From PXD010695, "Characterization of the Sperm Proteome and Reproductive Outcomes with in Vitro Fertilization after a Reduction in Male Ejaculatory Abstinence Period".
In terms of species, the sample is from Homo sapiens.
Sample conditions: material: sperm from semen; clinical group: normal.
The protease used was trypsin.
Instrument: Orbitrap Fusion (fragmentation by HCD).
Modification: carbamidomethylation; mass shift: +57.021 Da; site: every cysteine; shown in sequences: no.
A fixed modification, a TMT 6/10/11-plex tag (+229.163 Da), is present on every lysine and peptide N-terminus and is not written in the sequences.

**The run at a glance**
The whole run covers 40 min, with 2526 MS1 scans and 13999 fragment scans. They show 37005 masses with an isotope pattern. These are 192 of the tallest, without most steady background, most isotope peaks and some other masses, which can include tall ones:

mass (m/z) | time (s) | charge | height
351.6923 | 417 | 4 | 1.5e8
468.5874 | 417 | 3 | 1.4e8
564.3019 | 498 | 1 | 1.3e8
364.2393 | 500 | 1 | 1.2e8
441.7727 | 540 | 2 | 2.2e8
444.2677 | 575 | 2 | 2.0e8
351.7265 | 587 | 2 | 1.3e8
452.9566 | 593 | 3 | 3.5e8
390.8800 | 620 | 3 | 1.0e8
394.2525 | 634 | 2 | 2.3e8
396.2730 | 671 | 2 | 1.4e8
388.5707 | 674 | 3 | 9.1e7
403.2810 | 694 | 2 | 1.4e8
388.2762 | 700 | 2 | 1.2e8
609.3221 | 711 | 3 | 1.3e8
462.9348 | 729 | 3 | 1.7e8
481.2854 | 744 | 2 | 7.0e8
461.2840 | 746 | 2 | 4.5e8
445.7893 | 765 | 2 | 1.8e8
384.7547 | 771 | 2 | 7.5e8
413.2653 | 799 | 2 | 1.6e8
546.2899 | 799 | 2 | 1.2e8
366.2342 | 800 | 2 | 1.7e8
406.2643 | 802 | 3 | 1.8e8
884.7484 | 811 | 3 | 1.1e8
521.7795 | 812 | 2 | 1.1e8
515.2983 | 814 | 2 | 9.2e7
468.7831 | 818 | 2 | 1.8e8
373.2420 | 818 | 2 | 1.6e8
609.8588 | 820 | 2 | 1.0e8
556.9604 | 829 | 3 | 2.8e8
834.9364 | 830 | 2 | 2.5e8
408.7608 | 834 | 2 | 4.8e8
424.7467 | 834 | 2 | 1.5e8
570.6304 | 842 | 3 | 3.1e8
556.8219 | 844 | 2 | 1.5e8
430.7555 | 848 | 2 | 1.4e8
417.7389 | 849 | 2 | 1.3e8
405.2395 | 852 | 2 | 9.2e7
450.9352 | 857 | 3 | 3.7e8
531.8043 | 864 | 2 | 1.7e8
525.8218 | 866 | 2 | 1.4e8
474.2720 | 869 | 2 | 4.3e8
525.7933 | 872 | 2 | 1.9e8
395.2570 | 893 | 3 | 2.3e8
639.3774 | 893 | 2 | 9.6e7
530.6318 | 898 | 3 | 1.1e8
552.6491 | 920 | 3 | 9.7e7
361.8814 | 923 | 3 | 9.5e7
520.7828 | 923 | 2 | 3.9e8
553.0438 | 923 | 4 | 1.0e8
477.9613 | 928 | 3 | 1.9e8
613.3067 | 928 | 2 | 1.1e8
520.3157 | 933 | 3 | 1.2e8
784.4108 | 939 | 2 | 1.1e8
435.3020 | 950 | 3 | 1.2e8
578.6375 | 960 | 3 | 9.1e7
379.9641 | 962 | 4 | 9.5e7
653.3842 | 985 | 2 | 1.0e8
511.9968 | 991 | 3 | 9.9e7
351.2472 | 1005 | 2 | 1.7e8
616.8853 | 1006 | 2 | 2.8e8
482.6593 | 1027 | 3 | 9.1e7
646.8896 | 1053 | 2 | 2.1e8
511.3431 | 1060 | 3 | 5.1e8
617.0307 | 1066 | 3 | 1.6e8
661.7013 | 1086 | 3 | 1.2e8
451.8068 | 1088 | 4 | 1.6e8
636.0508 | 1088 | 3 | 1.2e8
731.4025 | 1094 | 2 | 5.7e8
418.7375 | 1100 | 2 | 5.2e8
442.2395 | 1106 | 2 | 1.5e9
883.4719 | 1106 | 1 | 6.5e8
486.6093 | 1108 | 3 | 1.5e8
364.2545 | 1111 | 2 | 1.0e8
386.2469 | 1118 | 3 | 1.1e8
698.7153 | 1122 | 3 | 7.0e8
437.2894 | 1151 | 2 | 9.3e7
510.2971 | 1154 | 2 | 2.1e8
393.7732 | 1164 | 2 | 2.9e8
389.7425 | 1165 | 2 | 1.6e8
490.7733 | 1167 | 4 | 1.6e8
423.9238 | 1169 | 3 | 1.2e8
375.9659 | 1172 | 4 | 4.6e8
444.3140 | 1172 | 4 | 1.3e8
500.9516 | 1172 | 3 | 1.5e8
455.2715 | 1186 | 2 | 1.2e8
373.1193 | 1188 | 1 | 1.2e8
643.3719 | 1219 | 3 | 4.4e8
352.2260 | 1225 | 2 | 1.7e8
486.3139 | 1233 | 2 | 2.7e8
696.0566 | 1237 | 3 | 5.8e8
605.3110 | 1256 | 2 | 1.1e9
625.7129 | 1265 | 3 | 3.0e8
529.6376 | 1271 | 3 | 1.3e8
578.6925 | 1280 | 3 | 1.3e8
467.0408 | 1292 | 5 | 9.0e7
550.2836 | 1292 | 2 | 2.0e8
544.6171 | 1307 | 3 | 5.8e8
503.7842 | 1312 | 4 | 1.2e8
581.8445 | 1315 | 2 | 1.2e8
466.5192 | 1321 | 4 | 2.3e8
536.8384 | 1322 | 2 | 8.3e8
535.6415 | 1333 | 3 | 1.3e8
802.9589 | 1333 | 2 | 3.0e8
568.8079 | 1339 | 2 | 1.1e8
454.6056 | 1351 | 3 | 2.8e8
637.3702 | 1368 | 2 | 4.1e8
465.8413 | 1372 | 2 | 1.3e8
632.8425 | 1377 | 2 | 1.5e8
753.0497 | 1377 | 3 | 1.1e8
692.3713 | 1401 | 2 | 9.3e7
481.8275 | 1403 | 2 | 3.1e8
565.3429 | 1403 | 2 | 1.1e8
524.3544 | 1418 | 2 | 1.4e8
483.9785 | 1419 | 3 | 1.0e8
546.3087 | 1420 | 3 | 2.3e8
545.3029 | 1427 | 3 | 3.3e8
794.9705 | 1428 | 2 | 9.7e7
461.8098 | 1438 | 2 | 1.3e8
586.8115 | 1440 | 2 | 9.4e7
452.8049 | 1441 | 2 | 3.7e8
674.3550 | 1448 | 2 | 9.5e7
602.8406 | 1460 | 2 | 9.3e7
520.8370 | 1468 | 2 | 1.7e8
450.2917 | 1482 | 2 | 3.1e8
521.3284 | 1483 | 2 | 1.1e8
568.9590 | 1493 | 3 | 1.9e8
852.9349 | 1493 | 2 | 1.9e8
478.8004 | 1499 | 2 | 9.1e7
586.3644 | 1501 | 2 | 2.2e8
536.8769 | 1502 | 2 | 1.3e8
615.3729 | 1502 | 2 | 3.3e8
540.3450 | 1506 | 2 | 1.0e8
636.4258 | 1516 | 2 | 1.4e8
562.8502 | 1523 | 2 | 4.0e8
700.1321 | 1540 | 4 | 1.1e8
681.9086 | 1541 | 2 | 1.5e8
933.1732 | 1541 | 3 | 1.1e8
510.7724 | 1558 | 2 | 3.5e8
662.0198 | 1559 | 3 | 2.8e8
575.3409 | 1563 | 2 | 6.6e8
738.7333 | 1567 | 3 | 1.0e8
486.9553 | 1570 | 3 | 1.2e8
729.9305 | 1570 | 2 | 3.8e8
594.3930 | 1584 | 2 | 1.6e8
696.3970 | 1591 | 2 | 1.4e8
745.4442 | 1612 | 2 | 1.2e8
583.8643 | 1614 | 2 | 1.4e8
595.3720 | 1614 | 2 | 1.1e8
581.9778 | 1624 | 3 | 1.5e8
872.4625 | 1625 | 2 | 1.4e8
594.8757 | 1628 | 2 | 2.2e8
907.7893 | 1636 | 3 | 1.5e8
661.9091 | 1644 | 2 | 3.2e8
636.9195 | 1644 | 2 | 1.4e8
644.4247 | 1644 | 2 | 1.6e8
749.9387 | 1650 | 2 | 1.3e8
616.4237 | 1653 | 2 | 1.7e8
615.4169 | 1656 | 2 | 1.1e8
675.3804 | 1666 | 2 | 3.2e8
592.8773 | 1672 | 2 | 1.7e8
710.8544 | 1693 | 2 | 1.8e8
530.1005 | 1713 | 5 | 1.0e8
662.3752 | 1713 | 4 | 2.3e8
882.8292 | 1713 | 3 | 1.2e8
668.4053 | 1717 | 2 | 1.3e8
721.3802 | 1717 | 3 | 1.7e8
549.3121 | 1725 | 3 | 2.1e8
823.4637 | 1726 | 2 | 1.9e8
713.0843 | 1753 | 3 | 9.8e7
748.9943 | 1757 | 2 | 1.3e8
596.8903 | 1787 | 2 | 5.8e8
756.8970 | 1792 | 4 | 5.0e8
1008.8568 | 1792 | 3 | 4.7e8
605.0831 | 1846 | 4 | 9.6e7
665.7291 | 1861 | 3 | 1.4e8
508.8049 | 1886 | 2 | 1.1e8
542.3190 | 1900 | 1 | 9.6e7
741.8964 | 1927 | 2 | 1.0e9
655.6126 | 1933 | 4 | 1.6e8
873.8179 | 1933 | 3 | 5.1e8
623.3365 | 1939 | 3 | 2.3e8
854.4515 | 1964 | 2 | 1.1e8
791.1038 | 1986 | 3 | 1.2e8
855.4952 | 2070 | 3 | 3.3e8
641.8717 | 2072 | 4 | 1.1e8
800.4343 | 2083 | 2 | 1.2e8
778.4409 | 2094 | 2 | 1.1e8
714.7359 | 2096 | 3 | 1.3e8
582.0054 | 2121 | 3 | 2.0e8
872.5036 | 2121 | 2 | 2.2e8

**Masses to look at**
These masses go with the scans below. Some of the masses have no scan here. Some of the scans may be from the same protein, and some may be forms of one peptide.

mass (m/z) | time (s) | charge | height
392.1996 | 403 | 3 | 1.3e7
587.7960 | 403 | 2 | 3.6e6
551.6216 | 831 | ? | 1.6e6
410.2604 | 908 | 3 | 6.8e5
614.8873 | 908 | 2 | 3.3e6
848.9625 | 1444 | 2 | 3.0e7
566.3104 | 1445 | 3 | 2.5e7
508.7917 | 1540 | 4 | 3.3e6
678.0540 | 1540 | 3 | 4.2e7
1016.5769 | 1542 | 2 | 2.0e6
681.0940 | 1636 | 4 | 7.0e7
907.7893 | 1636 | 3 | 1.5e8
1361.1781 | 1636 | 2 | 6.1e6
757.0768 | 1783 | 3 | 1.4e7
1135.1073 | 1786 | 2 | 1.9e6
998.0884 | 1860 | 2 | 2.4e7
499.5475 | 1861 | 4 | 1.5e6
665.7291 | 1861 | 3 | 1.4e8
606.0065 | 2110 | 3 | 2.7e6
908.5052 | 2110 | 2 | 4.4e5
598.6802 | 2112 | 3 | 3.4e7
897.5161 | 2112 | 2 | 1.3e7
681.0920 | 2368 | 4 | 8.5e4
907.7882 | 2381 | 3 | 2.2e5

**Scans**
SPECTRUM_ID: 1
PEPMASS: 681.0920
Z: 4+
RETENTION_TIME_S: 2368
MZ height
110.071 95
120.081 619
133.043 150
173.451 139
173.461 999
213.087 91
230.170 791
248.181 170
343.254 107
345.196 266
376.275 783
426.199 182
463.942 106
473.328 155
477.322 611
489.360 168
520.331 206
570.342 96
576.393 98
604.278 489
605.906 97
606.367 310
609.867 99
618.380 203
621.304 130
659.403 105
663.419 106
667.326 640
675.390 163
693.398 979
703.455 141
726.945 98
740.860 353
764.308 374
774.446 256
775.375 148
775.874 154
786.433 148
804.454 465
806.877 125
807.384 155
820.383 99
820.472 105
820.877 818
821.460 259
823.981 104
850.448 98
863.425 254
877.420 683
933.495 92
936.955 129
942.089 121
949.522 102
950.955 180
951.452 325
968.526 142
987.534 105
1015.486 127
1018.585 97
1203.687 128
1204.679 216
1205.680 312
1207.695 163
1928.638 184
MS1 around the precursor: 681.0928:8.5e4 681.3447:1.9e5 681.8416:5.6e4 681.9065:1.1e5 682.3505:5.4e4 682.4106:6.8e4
Putative peptide: N(+0.98)GSDCPDKFCLFQSETK
Certainty: 0.99
Fragment annotation: 120.08 -> imm F; 133.04 -> imm C(cam); 213.09 -> PD internal; 230.17 -> tag ion; 345.20 -> b1+; 376.28 -> y1+; 477.32 -> y2+; 570.34 -> PDK internal; 604.28 -> b4+; 606.37 -> y3+; 667.33 -> b8++; 675.39 -> y4-H2O+; 693.40 -> y4+; 740.86 -> b9++; 764.31 -> b5+; 820.88 -> b10++; 821.46 -> y5+; 877.42 -> b11++; 950.96 -> b12++; 951.45 -> b12++ 13C; 968.53 -> y6+

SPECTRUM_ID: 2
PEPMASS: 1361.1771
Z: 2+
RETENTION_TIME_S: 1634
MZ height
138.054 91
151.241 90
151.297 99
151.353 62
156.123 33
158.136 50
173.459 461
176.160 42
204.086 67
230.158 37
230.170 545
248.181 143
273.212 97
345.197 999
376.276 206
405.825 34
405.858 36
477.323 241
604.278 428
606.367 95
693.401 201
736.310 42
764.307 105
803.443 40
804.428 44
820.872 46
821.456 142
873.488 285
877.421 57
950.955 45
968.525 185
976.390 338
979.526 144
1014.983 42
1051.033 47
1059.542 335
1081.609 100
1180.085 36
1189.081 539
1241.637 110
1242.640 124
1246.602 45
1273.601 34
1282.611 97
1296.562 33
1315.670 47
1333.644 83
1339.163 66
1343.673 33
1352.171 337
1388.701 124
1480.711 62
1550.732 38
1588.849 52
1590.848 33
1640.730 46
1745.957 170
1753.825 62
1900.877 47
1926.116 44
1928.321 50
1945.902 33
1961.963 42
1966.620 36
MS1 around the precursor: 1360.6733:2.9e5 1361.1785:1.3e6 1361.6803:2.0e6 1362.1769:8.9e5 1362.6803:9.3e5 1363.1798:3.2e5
The same neutral mass as scan 1, at another charge, but 12 min earlier. Shared peaks include scan 1's b11++, b12++, y1+, y2+, y3+, y4+, y5+ and y6+.
Putative peptide: N(+0.98)GSDCPDKFCLFQSETK
Certainty: 0.99
Fragment annotation: 230.17 -> tag ion; 345.20 -> b1+; 376.28 -> y1+; 477.32 -> y2+; 604.28 -> b4+; 606.37 -> y3+; 693.40 -> y4+; 736.31 -> a5+; 764.31 -> b5+; 803.44 -> y5-H2O+; 804.43 -> y5-NH3+; 820.87 -> b10++; 821.46 -> y5+; 873.49 -> y10++; 877.42 -> b11++; 950.96 -> b12++; 968.53 -> y6+; 976.39 -> b7+; 979.53 -> y12++; 1014.98 -> b13++; 1051.03 -> y13-NH3++; 1059.54 -> y13++; 1081.61 -> y7+; 1180.09 -> y16-H2O++; 1189.08 -> y16++; 1241.64 -> y8+; 1242.64 -> y8+ 13C; 1333.64 -> b8+; 1352.17 -> precursor-H2O++; 1388.70 -> y9+; 1480.71 -> b9+; 1640.73 -> b10+; 1745.96 -> y10+; 1753.83 -> b11+; 1900.88 -> b12+

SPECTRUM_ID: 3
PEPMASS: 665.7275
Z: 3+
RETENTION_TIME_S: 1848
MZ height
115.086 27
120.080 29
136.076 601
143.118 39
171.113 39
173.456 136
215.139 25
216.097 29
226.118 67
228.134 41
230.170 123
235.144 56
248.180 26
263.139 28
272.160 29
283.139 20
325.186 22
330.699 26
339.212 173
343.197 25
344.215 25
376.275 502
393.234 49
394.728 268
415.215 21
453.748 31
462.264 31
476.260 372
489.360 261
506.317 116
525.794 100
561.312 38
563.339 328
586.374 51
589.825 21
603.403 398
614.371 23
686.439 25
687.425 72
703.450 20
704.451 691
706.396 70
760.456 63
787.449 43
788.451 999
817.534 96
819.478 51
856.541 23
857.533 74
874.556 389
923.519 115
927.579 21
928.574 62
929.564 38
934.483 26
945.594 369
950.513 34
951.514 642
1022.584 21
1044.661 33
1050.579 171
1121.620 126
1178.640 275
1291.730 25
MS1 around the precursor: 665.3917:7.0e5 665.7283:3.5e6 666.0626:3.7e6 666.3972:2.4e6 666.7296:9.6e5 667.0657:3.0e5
Putative peptide: YLGPQYVAGITNLK
Certainty: 0.99
Fragment annotation: 136.08 -> imm Y; 143.12 -> LG-CO internal; 171.11 -> LG internal; 215.14 -> IT internal; 216.10 -> TN internal; 226.12 -> PQ internal; 228.13 -> NL internal; 230.17 -> tag ion; 235.14 -> YV-CO internal; 263.14 -> YV internal; 272.16 -> GIT internal; 283.14 -> GPQ internal; 343.20 -> AGIT internal; 344.22 -> y4-NH3++; 376.28 -> y1+; 393.23 -> b1+; 489.36 -> y2+; 506.32 -> b2+; 563.34 -> b3+; 586.37 -> y3-NH3+; 603.40 -> y3+; 686.44 -> y4-H2O+; 687.43 -> y4-NH3+; 704.45 -> y4+; 760.46 -> a5+; 788.45 -> b5+; 817.53 -> y5+; 856.54 -> y6-H2O+; 857.53 -> y6-NH3+; 874.56 -> y6+; 923.52 -> a6+; 927.58 -> y7-H2O+; 928.57 -> y7-NH3+; 934.48 -> b6-NH3+; 945.59 -> y7+; 951.51 -> b6+; 1022.58 -> a7+; 1044.66 -> y8+; 1050.58 -> b7+; 1121.62 -> b8+; 1178.64 -> b9+; 1291.73 -> b10+

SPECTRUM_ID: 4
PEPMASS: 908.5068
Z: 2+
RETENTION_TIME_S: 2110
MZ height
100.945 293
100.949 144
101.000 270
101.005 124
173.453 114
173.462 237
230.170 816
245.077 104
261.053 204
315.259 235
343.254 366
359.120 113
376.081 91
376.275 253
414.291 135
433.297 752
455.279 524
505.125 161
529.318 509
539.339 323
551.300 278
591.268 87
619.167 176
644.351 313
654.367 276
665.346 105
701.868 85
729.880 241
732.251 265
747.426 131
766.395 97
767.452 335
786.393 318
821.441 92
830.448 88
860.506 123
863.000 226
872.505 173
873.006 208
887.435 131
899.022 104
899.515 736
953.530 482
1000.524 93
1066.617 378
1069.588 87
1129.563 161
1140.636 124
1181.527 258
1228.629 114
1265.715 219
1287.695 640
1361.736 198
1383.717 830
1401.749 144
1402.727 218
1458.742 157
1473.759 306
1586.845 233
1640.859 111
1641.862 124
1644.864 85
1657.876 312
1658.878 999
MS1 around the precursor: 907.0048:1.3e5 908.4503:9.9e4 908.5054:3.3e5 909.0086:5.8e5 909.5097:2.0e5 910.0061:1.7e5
Putative peptide: LADFALLCLDGK, carrying a sodium ion in place of a proton (+21.982 Da) at an undetermined site
Certainty: 0.90
Fragment annotation: 230.17 -> tag ion; 315.26 -> a1+; 343.25 -> b1+; 376.28 -> y1+; 414.29 -> b2+; 433.30 -> y2+; 529.32 -> b3+; 644.35 -> y9++; 701.87 -> y10++; 747.43 -> b5+; 860.51 -> b6+; 1069.59 -> y7+; 1140.64 -> y8+; 1287.70 -> y9+; 1383.72 -> b10+; 1402.73 -> y10+; 1473.76 -> y11+

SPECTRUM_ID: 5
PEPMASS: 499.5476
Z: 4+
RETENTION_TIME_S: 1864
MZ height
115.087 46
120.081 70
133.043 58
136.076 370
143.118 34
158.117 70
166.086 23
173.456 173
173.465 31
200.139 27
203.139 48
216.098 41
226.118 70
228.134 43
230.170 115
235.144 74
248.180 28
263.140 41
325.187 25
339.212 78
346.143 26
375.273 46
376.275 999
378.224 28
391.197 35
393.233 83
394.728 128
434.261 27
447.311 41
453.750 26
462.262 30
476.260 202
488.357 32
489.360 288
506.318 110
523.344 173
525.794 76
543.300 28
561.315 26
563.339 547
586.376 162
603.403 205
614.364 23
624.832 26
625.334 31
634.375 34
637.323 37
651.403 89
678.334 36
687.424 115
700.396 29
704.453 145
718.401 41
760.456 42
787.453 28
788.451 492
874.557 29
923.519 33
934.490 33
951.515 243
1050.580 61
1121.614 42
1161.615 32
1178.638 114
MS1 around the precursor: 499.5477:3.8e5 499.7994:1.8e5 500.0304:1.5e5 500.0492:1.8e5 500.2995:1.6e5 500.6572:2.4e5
The same neutral mass as scan 3, at another charge and at about the same time. Shared peaks include that scan's b7+, b8+, b9+, y1+, y2+, y3+, y4+ and y6+.
Putative peptide: YLGPQYVAGITNLK
Certainty: 0.99
Fragment annotation: 136.08 -> imm Y; 200.14 -> NL-CO internal; 216.10 -> TN internal; 226.12 -> PQ internal; 228.13 -> NL internal; 230.17 -> tag ion; 235.14 -> YV-CO internal; 263.14 -> YV internal; 376.28 -> y1+; 391.20 -> QYV internal; 393.23 -> b1+; 489.36 -> y2+; 506.32 -> b2+; 563.34 -> b3+; 586.38 -> y3-NH3+; 603.40 -> y3+; 687.42 -> y4-NH3+; 704.45 -> y4+; 760.46 -> a5+; 788.45 -> b5+; 874.56 -> y6+; 923.52 -> a6+; 934.49 -> b6-NH3+; 951.52 -> b6+; 1050.58 -> b7+; 1121.61 -> b8+; 1161.62 -> b9-NH3+; 1178.64 -> b9+

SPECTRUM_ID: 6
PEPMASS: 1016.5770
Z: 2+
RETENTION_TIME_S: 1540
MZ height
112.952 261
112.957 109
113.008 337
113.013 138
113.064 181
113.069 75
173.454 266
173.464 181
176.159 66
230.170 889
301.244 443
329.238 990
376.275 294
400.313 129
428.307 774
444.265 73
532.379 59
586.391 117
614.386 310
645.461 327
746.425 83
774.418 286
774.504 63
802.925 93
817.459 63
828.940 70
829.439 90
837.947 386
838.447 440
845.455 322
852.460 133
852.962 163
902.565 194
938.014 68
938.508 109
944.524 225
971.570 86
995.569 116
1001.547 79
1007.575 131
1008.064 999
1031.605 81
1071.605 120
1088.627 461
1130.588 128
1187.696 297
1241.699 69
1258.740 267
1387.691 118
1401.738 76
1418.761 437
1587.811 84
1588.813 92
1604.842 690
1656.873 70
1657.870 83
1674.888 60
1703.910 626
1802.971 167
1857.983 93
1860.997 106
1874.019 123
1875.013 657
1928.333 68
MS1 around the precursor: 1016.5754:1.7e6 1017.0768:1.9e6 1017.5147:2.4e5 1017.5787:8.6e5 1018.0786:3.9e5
Putative peptide: VVWCAVGEQELRK
Certainty: 0.99
Fragment annotation: 230.17 -> tag ion; 301.24 -> a1+; 329.24 -> b1+; 376.28 -> y1+; 400.31 -> a2+; 428.31 -> b2+; 532.38 -> y2+; 586.39 -> a3+; 614.39 -> b3+; 645.46 -> y3+; 746.43 -> a4+; 774.42 -> b4+; 774.50 -> y4+; 802.93 -> y11++; 817.46 -> a5+; 828.94 -> b12++; 829.44 -> b12++ 13C; 845.46 -> b5+; 852.46 -> y12++; 852.96 -> y12++ 13C; 902.57 -> y5+; 944.52 -> b6+; 1001.55 -> b7+; 1007.58 -> precursor-H2O++; 1008.06 -> precursor-NH3++; 1031.61 -> y6+; 1071.61 -> y7-NH3+; 1088.63 -> y7+; 1130.59 -> b8+; 1187.70 -> y8+; 1241.70 -> y9-NH3+; 1258.74 -> y9+; 1387.69 -> b10+; 1401.74 -> y10-NH3+; 1418.76 -> y10+; 1587.81 -> y11-NH3+; 1588.81 -> y11-NH3+ 13C; 1604.84 -> y11+; 1656.87 -> b12+; 1657.87 -> b12+ 13C; 1703.91 -> y12+

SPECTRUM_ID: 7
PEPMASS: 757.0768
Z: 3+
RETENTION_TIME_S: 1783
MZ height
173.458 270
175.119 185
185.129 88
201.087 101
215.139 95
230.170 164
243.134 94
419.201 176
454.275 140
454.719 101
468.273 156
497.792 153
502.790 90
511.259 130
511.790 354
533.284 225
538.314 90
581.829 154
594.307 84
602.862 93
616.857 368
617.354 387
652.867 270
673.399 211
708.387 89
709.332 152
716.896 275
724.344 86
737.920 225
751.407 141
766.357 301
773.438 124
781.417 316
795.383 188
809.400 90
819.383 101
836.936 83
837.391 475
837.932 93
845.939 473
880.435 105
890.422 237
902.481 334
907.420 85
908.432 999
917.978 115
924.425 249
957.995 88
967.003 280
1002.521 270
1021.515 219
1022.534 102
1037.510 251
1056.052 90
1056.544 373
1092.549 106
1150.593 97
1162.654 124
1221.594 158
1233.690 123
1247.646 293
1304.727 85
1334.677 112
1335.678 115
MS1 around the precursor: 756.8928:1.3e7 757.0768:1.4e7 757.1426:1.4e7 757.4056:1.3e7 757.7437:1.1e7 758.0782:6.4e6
Putative peptide: KCSTSPLLEACEFLR
Certainty: 0.99
Fragment annotation: 175.12 -> y1+; 230.17 -> tag ion; 468.27 -> b4++; 511.79 -> b5++; 616.86 -> b7++; 617.35 -> b7++ 13C; 673.40 -> b8++; 724.34 -> y5+; 737.92 -> b9++; 773.44 -> b10++; 795.38 -> y6+; 917.98 -> b12++; 924.43 -> y7+; 1037.51 -> y8+; 1150.59 -> y9+; 1247.65 -> y10+; 1334.68 -> y11+; 1335.68 -> y11+ 13C

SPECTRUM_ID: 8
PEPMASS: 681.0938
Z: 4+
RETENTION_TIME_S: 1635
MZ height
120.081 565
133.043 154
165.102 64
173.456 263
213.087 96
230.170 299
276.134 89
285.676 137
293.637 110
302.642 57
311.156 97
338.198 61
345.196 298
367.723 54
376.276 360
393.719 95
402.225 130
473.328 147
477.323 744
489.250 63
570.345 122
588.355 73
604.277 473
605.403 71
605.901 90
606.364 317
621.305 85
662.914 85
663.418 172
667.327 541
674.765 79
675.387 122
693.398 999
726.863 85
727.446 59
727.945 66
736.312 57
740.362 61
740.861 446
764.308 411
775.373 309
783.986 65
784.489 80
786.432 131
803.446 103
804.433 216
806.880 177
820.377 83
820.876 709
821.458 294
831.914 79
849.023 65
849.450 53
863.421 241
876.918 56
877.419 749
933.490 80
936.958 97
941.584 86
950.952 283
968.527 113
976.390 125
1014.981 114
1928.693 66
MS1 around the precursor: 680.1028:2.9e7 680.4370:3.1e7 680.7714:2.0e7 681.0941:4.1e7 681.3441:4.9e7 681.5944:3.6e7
Same neutral mass as scan 2, in a different charge state and at about the same time. The peaks in common include scan 2's b12++, b13++, y1+, y2+, y3+, y4+, y5+ and y6+.
Putative peptide: N(+0.98)GSDCPDKFCLFQSETK
Certainty: 0.99
Fragment annotation: 120.08 -> imm F; 133.04 -> imm C(cam); 213.09 -> PD internal; 230.17 -> tag ion; 276.13 -> FQ internal; 338.20 -> y4-H2O++; 345.20 -> b1+; 376.28 -> y1+; 477.32 -> y2+; 489.25 -> b3+; 570.35 -> PDK internal; 588.36 -> y3-H2O+; 604.28 -> b4+; 606.36 -> y3+; 667.33 -> b8++; 675.39 -> y4-H2O+; 693.40 -> y4+; 736.31 -> a5+; 740.86 -> b9++; 764.31 -> b5+; 803.45 -> y5-H2O+; 804.43 -> y5-NH3+; 820.88 -> b10++; 821.46 -> y5+; 877.42 -> b11++; 950.95 -> b12++; 968.53 -> y6+; 976.39 -> b7+; 1014.98 -> b13++

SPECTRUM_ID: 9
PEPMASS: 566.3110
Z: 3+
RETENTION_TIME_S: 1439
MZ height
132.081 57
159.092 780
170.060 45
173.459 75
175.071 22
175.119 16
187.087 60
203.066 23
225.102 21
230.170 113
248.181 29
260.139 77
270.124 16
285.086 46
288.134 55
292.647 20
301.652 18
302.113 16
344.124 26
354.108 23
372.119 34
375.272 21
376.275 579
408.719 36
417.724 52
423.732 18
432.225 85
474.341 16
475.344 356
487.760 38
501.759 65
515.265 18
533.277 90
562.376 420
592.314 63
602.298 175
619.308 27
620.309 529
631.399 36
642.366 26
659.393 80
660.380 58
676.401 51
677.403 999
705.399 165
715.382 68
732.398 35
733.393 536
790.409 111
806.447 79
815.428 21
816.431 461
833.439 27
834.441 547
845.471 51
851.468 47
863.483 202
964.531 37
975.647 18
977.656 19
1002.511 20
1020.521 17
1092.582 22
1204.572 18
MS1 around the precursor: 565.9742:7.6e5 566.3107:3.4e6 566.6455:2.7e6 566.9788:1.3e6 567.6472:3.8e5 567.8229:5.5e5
Putative peptide: SDTSLTWN(+0.98)SVK
Certainty: 0.99
Fragment annotation: 159.09 -> imm W; 175.07 -> N(+0.98)S-CO internal; 203.07 -> N(+0.98)S internal; 230.17 -> tag ion; 260.14 -> TW-CO internal; 270.12 -> TW-H2O internal; 288.13 -> TW internal; 302.11 -> WN(+0.98) internal; 376.28 -> y1+; 423.73 -> y5-NH3++; 432.23 -> b2+; 475.34 -> y2+; 515.27 -> b3-H2O+; 533.28 -> b3+; 562.38 -> y3+; 592.31 -> a4+; 602.30 -> b4-H2O+; 620.31 -> b4+; 659.39 -> y4-H2O+; 660.38 -> y4-NH3+; 677.40 -> y4+; 705.40 -> a5+; 715.38 -> b5-H2O+; 733.39 -> b5+; 806.45 -> a6+; 816.43 -> b6-H2O+; 834.44 -> b6+; 845.47 -> y5-H2O+; 863.48 -> y5+; 964.53 -> y6+; 1002.51 -> b7-H2O+; 1020.52 -> b7+; 1204.57 -> b9-H2O+

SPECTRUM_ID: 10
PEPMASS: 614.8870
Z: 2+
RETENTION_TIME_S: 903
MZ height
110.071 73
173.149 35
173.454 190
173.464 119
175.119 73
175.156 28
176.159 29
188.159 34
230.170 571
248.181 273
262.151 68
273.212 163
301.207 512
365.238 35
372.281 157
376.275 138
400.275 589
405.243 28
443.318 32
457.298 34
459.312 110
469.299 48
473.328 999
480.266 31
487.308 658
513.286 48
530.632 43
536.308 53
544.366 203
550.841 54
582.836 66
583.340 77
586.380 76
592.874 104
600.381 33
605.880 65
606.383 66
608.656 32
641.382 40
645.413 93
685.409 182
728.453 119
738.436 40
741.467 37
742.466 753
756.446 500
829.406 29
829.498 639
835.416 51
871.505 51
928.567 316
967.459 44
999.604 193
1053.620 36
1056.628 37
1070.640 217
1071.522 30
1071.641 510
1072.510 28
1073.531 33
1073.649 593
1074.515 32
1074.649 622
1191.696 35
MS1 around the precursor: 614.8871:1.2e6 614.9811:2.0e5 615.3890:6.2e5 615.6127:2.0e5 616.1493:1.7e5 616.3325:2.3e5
Putative peptide: AVSPTAPK
Certainty: 0.99
Fragment annotation: 230.17 -> tag ion; 273.21 -> a1+; 301.21 -> b1+; 372.28 -> a2+; 376.28 -> y1+; 400.28 -> b2+; 459.31 -> a3+; 469.30 -> b3-H2O+; 473.33 -> y2+; 487.31 -> b3+; 544.37 -> y3+; 605.88 -> precursor-H2O++; 606.38 -> precursor-H2O++ 13C; 645.41 -> y4+; 685.41 -> b5+; 728.45 -> a6+; 738.44 -> b6-H2O+; 742.47 -> y5+; 756.45 -> b6+; 829.50 -> y6+; 928.57 -> y7+

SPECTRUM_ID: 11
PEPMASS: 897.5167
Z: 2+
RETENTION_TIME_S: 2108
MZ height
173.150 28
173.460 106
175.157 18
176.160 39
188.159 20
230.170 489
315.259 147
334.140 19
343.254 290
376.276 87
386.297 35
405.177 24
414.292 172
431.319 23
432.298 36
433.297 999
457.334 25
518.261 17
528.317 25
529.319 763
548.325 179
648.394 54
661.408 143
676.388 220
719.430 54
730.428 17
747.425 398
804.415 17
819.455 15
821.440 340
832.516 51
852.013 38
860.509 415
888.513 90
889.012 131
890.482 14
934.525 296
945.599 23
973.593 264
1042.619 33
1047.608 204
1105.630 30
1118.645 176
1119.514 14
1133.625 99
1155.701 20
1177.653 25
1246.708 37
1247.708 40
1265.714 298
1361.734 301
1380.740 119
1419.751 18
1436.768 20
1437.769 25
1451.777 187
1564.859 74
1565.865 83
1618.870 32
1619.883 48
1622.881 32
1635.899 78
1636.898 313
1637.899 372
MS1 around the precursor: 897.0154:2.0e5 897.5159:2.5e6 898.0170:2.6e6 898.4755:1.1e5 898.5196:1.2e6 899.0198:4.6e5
Against scan 4, this peptide measures about 21.98 Da lighter. Shared peaks include scan 4's b1+, b2+, b3+, b5+, b6+, y1+ and y2+. Moved by the same mass: that scan's b10+ to 1361.73, y7+ to 1047.61, y8+ to 1118.65, y9+ to 1265.71, y10+ to 1380.74.
Putative peptide: LADFALLCLDGK
Certainty: 0.99
Fragment annotation: 230.17 -> tag ion; 315.26 -> a1+; 334.14 -> ADF internal; 343.25 -> b1+; 376.28 -> y1+; 386.30 -> a2+; 405.18 -> ADFA internal; 414.29 -> b2+; 433.30 -> y2+; 529.32 -> b3+; 548.33 -> y3+; 648.39 -> a4+; 661.41 -> y4+; 676.39 -> b4+; 719.43 -> a5+; 747.43 -> b5+; 804.42 -> y5-NH3+; 821.44 -> y5+; 832.52 -> a6+; 860.51 -> b6+; 888.51 -> precursor-H2O++; 889.01 -> precursor-H2O++ 13C; 934.53 -> y6+; 945.60 -> a7+; 973.59 -> b7+; 1047.61 -> y7+; 1105.63 -> a8+; 1118.65 -> y8+; 1133.63 -> b8+; 1246.71 -> b9+; 1247.71 -> y9-H2O+; 1265.71 -> y9+; 1361.73 -> b10+; 1380.74 -> y10+; 1451.78 -> y11+

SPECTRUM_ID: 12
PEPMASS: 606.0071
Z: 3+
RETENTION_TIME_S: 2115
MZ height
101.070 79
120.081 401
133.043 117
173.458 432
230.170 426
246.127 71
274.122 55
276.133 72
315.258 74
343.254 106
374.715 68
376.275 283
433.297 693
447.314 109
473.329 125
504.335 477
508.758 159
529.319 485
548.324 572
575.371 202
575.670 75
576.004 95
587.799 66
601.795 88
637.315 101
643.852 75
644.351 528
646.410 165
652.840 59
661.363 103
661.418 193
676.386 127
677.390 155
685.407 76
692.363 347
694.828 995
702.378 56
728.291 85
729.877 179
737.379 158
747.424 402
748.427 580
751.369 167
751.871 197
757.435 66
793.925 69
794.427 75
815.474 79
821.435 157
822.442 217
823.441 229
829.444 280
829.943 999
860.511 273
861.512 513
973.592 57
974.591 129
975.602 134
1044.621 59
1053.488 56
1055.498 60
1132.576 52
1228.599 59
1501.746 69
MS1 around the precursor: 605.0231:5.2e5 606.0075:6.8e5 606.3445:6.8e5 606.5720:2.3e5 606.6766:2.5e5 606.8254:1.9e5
Same neutral mass and time as scan 4, whose b3+, b5+, b6+, y2+ and y9++ recur. So it is probably the same peptide, although on its own this scan gives no match.
Putative peptide: not identified

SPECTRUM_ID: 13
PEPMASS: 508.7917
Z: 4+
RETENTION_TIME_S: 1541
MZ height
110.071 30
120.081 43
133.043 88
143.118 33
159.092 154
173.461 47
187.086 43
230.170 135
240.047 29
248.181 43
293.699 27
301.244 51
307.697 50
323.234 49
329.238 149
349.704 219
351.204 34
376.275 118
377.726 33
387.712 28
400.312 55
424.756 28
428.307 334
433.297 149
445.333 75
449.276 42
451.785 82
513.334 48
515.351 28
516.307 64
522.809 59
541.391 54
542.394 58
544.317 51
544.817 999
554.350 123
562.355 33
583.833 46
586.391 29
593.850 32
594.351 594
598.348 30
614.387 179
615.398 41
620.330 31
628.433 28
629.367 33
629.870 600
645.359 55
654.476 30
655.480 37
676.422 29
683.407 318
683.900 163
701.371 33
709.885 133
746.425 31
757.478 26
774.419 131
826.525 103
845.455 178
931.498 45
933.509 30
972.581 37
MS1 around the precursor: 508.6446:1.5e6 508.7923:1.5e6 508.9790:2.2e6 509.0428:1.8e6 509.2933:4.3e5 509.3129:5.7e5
Same neutral mass as scan 6, in a different charge state and at about the same time. Recurring here: scan 6's b1+, b2+, b3+, b4+, b5+ and y1+.
Putative peptide: VVWCAVGEQELRK
Certainty: 0.99
Fragment annotation: 133.04 -> imm C(cam); 159.09 -> imm W; 230.17 -> tag ion; 301.24 -> a1+; 323.23 -> y3++; 329.24 -> b1+; 376.28 -> y1+; 400.31 -> a2+; 428.31 -> b2+; 451.79 -> y5++; 515.35 -> y2-NH3+; 516.31 -> y6++; 544.82 -> y7++; 586.39 -> a3+; 594.35 -> y8++; 614.39 -> b3+; 628.43 -> y3-NH3+; 629.87 -> y9++; 701.37 -> y10-NH3++; 709.89 -> y10++; 746.43 -> a4+; 757.48 -> y4-NH3+; 774.42 -> b4+; 845.46 -> b5+

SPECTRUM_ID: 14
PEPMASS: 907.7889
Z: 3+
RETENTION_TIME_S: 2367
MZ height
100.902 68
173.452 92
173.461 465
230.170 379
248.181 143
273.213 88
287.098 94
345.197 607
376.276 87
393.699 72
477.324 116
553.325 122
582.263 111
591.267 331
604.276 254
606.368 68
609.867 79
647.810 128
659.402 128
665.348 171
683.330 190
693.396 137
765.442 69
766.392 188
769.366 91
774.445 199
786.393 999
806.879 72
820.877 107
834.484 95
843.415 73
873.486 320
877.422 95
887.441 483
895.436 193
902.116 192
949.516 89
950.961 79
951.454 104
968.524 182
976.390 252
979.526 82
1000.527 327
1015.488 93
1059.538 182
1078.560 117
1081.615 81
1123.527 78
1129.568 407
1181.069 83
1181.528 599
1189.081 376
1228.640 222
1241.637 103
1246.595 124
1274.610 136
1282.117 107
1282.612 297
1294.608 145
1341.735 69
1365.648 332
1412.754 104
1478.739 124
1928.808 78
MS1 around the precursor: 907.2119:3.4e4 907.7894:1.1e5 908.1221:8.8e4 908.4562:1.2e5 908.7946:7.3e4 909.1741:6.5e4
Same neutral mass as scan 8, in a different charge state, but 12 min later. Shared peaks include that scan's b10++, b11++, b12++, y1+, y2+, y3+, y4+ and y6+.
Putative peptide: N(+0.98)GSDCPDKFCLFQSETK
Certainty: 0.99
Fragment annotation: 230.17 -> tag ion; 345.20 -> b1+; 376.28 -> y1+; 477.32 -> y2+; 604.28 -> b4+; 606.37 -> y3+; 693.40 -> y4+; 820.88 -> b10++; 873.49 -> y10++; 877.42 -> b11++; 902.12 -> precursor-NH3+++; 950.96 -> b12++; 968.52 -> y6+; 976.39 -> b7+; 979.53 -> y12++; 1059.54 -> y13++; 1081.62 -> y7+; 1189.08 -> y16++; 1241.64 -> y8+

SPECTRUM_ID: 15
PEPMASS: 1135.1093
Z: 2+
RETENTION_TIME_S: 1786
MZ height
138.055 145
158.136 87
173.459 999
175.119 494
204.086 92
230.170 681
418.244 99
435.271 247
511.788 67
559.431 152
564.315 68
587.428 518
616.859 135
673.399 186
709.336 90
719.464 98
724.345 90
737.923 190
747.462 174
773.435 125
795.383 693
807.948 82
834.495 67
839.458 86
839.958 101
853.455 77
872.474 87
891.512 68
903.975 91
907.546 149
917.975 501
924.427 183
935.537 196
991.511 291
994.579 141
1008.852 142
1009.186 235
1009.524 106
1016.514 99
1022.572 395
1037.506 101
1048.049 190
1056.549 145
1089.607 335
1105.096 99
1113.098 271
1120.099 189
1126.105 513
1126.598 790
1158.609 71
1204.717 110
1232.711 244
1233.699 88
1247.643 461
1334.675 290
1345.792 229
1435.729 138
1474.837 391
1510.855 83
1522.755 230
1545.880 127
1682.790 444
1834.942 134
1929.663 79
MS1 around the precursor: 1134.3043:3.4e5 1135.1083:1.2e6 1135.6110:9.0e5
The same neutral mass as scan 7, at another charge and at about the same time. Shared peaks include that scan's b12++, y1+, y5+, y6+, y7+, y8+, y10+ and y11+.
Putative peptide: KCSTSPLLEACEFLR
Certainty: 0.99
Fragment annotation: 175.12 -> y1+; 230.17 -> tag ion; 418.24 -> y3-NH3+; 435.27 -> y3+; 559.43 -> a1+; 564.32 -> y4+; 587.43 -> b1+; 616.86 -> b7++; 673.40 -> b8++; 719.46 -> a2+; 724.35 -> y5+; 737.92 -> b9++; 747.46 -> b2+; 773.44 -> b10++; 795.38 -> y6+; 834.50 -> b3+; 853.46 -> b11++; 907.55 -> a4+; 917.98 -> b12++; 924.43 -> y7+; 935.54 -> b4+; 991.51 -> b13++; 994.58 -> a5+; 1022.57 -> b5+; 1037.51 -> y8+; 1048.05 -> b14++; 1126.11 -> precursor-H2O++; 1126.60 -> precursor-NH3++; 1204.72 -> a7+; 1232.71 -> b7+; 1247.64 -> y10+; 1334.68 -> y11+; 1345.79 -> b8+; 1435.73 -> y12+; 1474.84 -> b9+; 1522.76 -> y13+; 1545.88 -> b10+; 1682.79 -> y14+; 1834.94 -> b12+

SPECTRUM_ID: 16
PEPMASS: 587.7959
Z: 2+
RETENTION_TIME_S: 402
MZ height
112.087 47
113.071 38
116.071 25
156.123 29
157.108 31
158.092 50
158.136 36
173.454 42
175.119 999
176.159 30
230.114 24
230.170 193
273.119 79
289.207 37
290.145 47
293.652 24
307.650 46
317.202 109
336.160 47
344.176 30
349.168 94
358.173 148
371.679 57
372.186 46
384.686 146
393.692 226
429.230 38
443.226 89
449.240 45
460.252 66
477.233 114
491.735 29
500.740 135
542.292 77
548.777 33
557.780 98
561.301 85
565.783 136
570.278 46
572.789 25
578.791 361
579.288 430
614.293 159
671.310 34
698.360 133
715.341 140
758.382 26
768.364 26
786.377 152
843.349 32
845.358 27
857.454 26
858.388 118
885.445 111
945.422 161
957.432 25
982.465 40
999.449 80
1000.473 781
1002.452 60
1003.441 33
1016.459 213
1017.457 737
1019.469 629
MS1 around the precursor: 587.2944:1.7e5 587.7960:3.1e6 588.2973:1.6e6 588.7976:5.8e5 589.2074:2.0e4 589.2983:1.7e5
Putative peptide: SCHTAVDR
Certainty: 0.99
Fragment annotation: 112.09 -> imm R-NH3; 157.11 -> y1-H2O+; 158.09 -> y1-NH3+; 175.12 -> y1+; 230.17 -> tag ion; 273.12 -> y2-NH3+; 289.21 -> a1+; 290.15 -> y2+; 317.20 -> b1+; 349.17 -> b4-H2O++; 358.17 -> b4++; 372.19 -> y3-NH3+; 384.69 -> b5-H2O++; 393.69 -> b5++; 443.23 -> b6++; 449.24 -> a2+; 460.25 -> y4+; 477.23 -> b2+; 491.74 -> b7-H2O++; 500.74 -> b7++; 561.30 -> y5+; 578.79 -> precursor-H2O++; 579.29 -> precursor-NH3++; 614.29 -> b3+; 698.36 -> y6+; 715.34 -> b4+; 758.38 -> a5+; 768.36 -> b5-H2O+; 786.38 -> b5+; 857.45 -> a6+; 858.39 -> y7+; 885.45 -> b6+; 982.47 -> b7-H2O+; 1000.47 -> b7+

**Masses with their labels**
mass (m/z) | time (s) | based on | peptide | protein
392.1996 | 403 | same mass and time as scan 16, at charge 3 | SCHTAVDR | LTF
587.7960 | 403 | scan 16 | SCHTAVDR | LTF
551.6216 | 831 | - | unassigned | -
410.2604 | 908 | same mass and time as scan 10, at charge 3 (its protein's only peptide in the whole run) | AVSPTAPK | GARIN5B (rests on one peptide)
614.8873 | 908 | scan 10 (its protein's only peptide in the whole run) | AVSPTAPK | GARIN5B (rests on one peptide)
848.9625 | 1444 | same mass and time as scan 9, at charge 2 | SDTSLTWN(+0.98)SVK | LTF
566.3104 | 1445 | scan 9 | SDTSLTWN(+0.98)SVK | LTF
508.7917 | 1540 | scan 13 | VVWCAVGEQELRK | LTF
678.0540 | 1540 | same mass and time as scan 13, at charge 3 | VVWCAVGEQELRK | LTF
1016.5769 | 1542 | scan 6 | VVWCAVGEQELRK | LTF
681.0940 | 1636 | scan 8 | N(+0.98)GSDCPDKFCLFQSETK | LTF
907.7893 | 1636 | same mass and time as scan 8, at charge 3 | N(+0.98)GSDCPDKFCLFQSETK | LTF
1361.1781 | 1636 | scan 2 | N(+0.98)GSDCPDKFCLFQSETK | LTF
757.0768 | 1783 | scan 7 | KCSTSPLLEACEFLR | LTF
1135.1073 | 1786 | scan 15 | KCSTSPLLEACEFLR | LTF
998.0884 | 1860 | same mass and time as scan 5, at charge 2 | YLGPQYVAGITNLK | LTF
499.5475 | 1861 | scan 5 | YLGPQYVAGITNLK | LTF
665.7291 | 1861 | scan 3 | YLGPQYVAGITNLK | LTF
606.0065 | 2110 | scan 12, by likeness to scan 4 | LADFALLCLDGK, carrying a sodium ion in place of a proton (+21.982 Da) at an undetermined site | LTF
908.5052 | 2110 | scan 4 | LADFALLCLDGK plus a sodium ion in place of a proton (+21.982 Da), site not determined | LTF
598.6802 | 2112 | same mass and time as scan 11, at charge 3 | LADFALLCLDGK | LTF
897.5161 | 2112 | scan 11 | LADFALLCLDGK | LTF
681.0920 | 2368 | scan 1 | N(+0.98)GSDCPDKFCLFQSETK | LTF
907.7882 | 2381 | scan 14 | N(+0.98)GSDCPDKFCLFQSETK | LTF

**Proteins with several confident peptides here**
- Scans 1, 2, 3, 4, 5, 6, 7, 8, 9, 11, 13, 14, 15 and 16: 7 peptides of Lactotransferrin (LTF, P02788). These scans cover residues 364-376, 463-473, 477-484, 587-598, 642-658 and 681-709 of its 710 residues.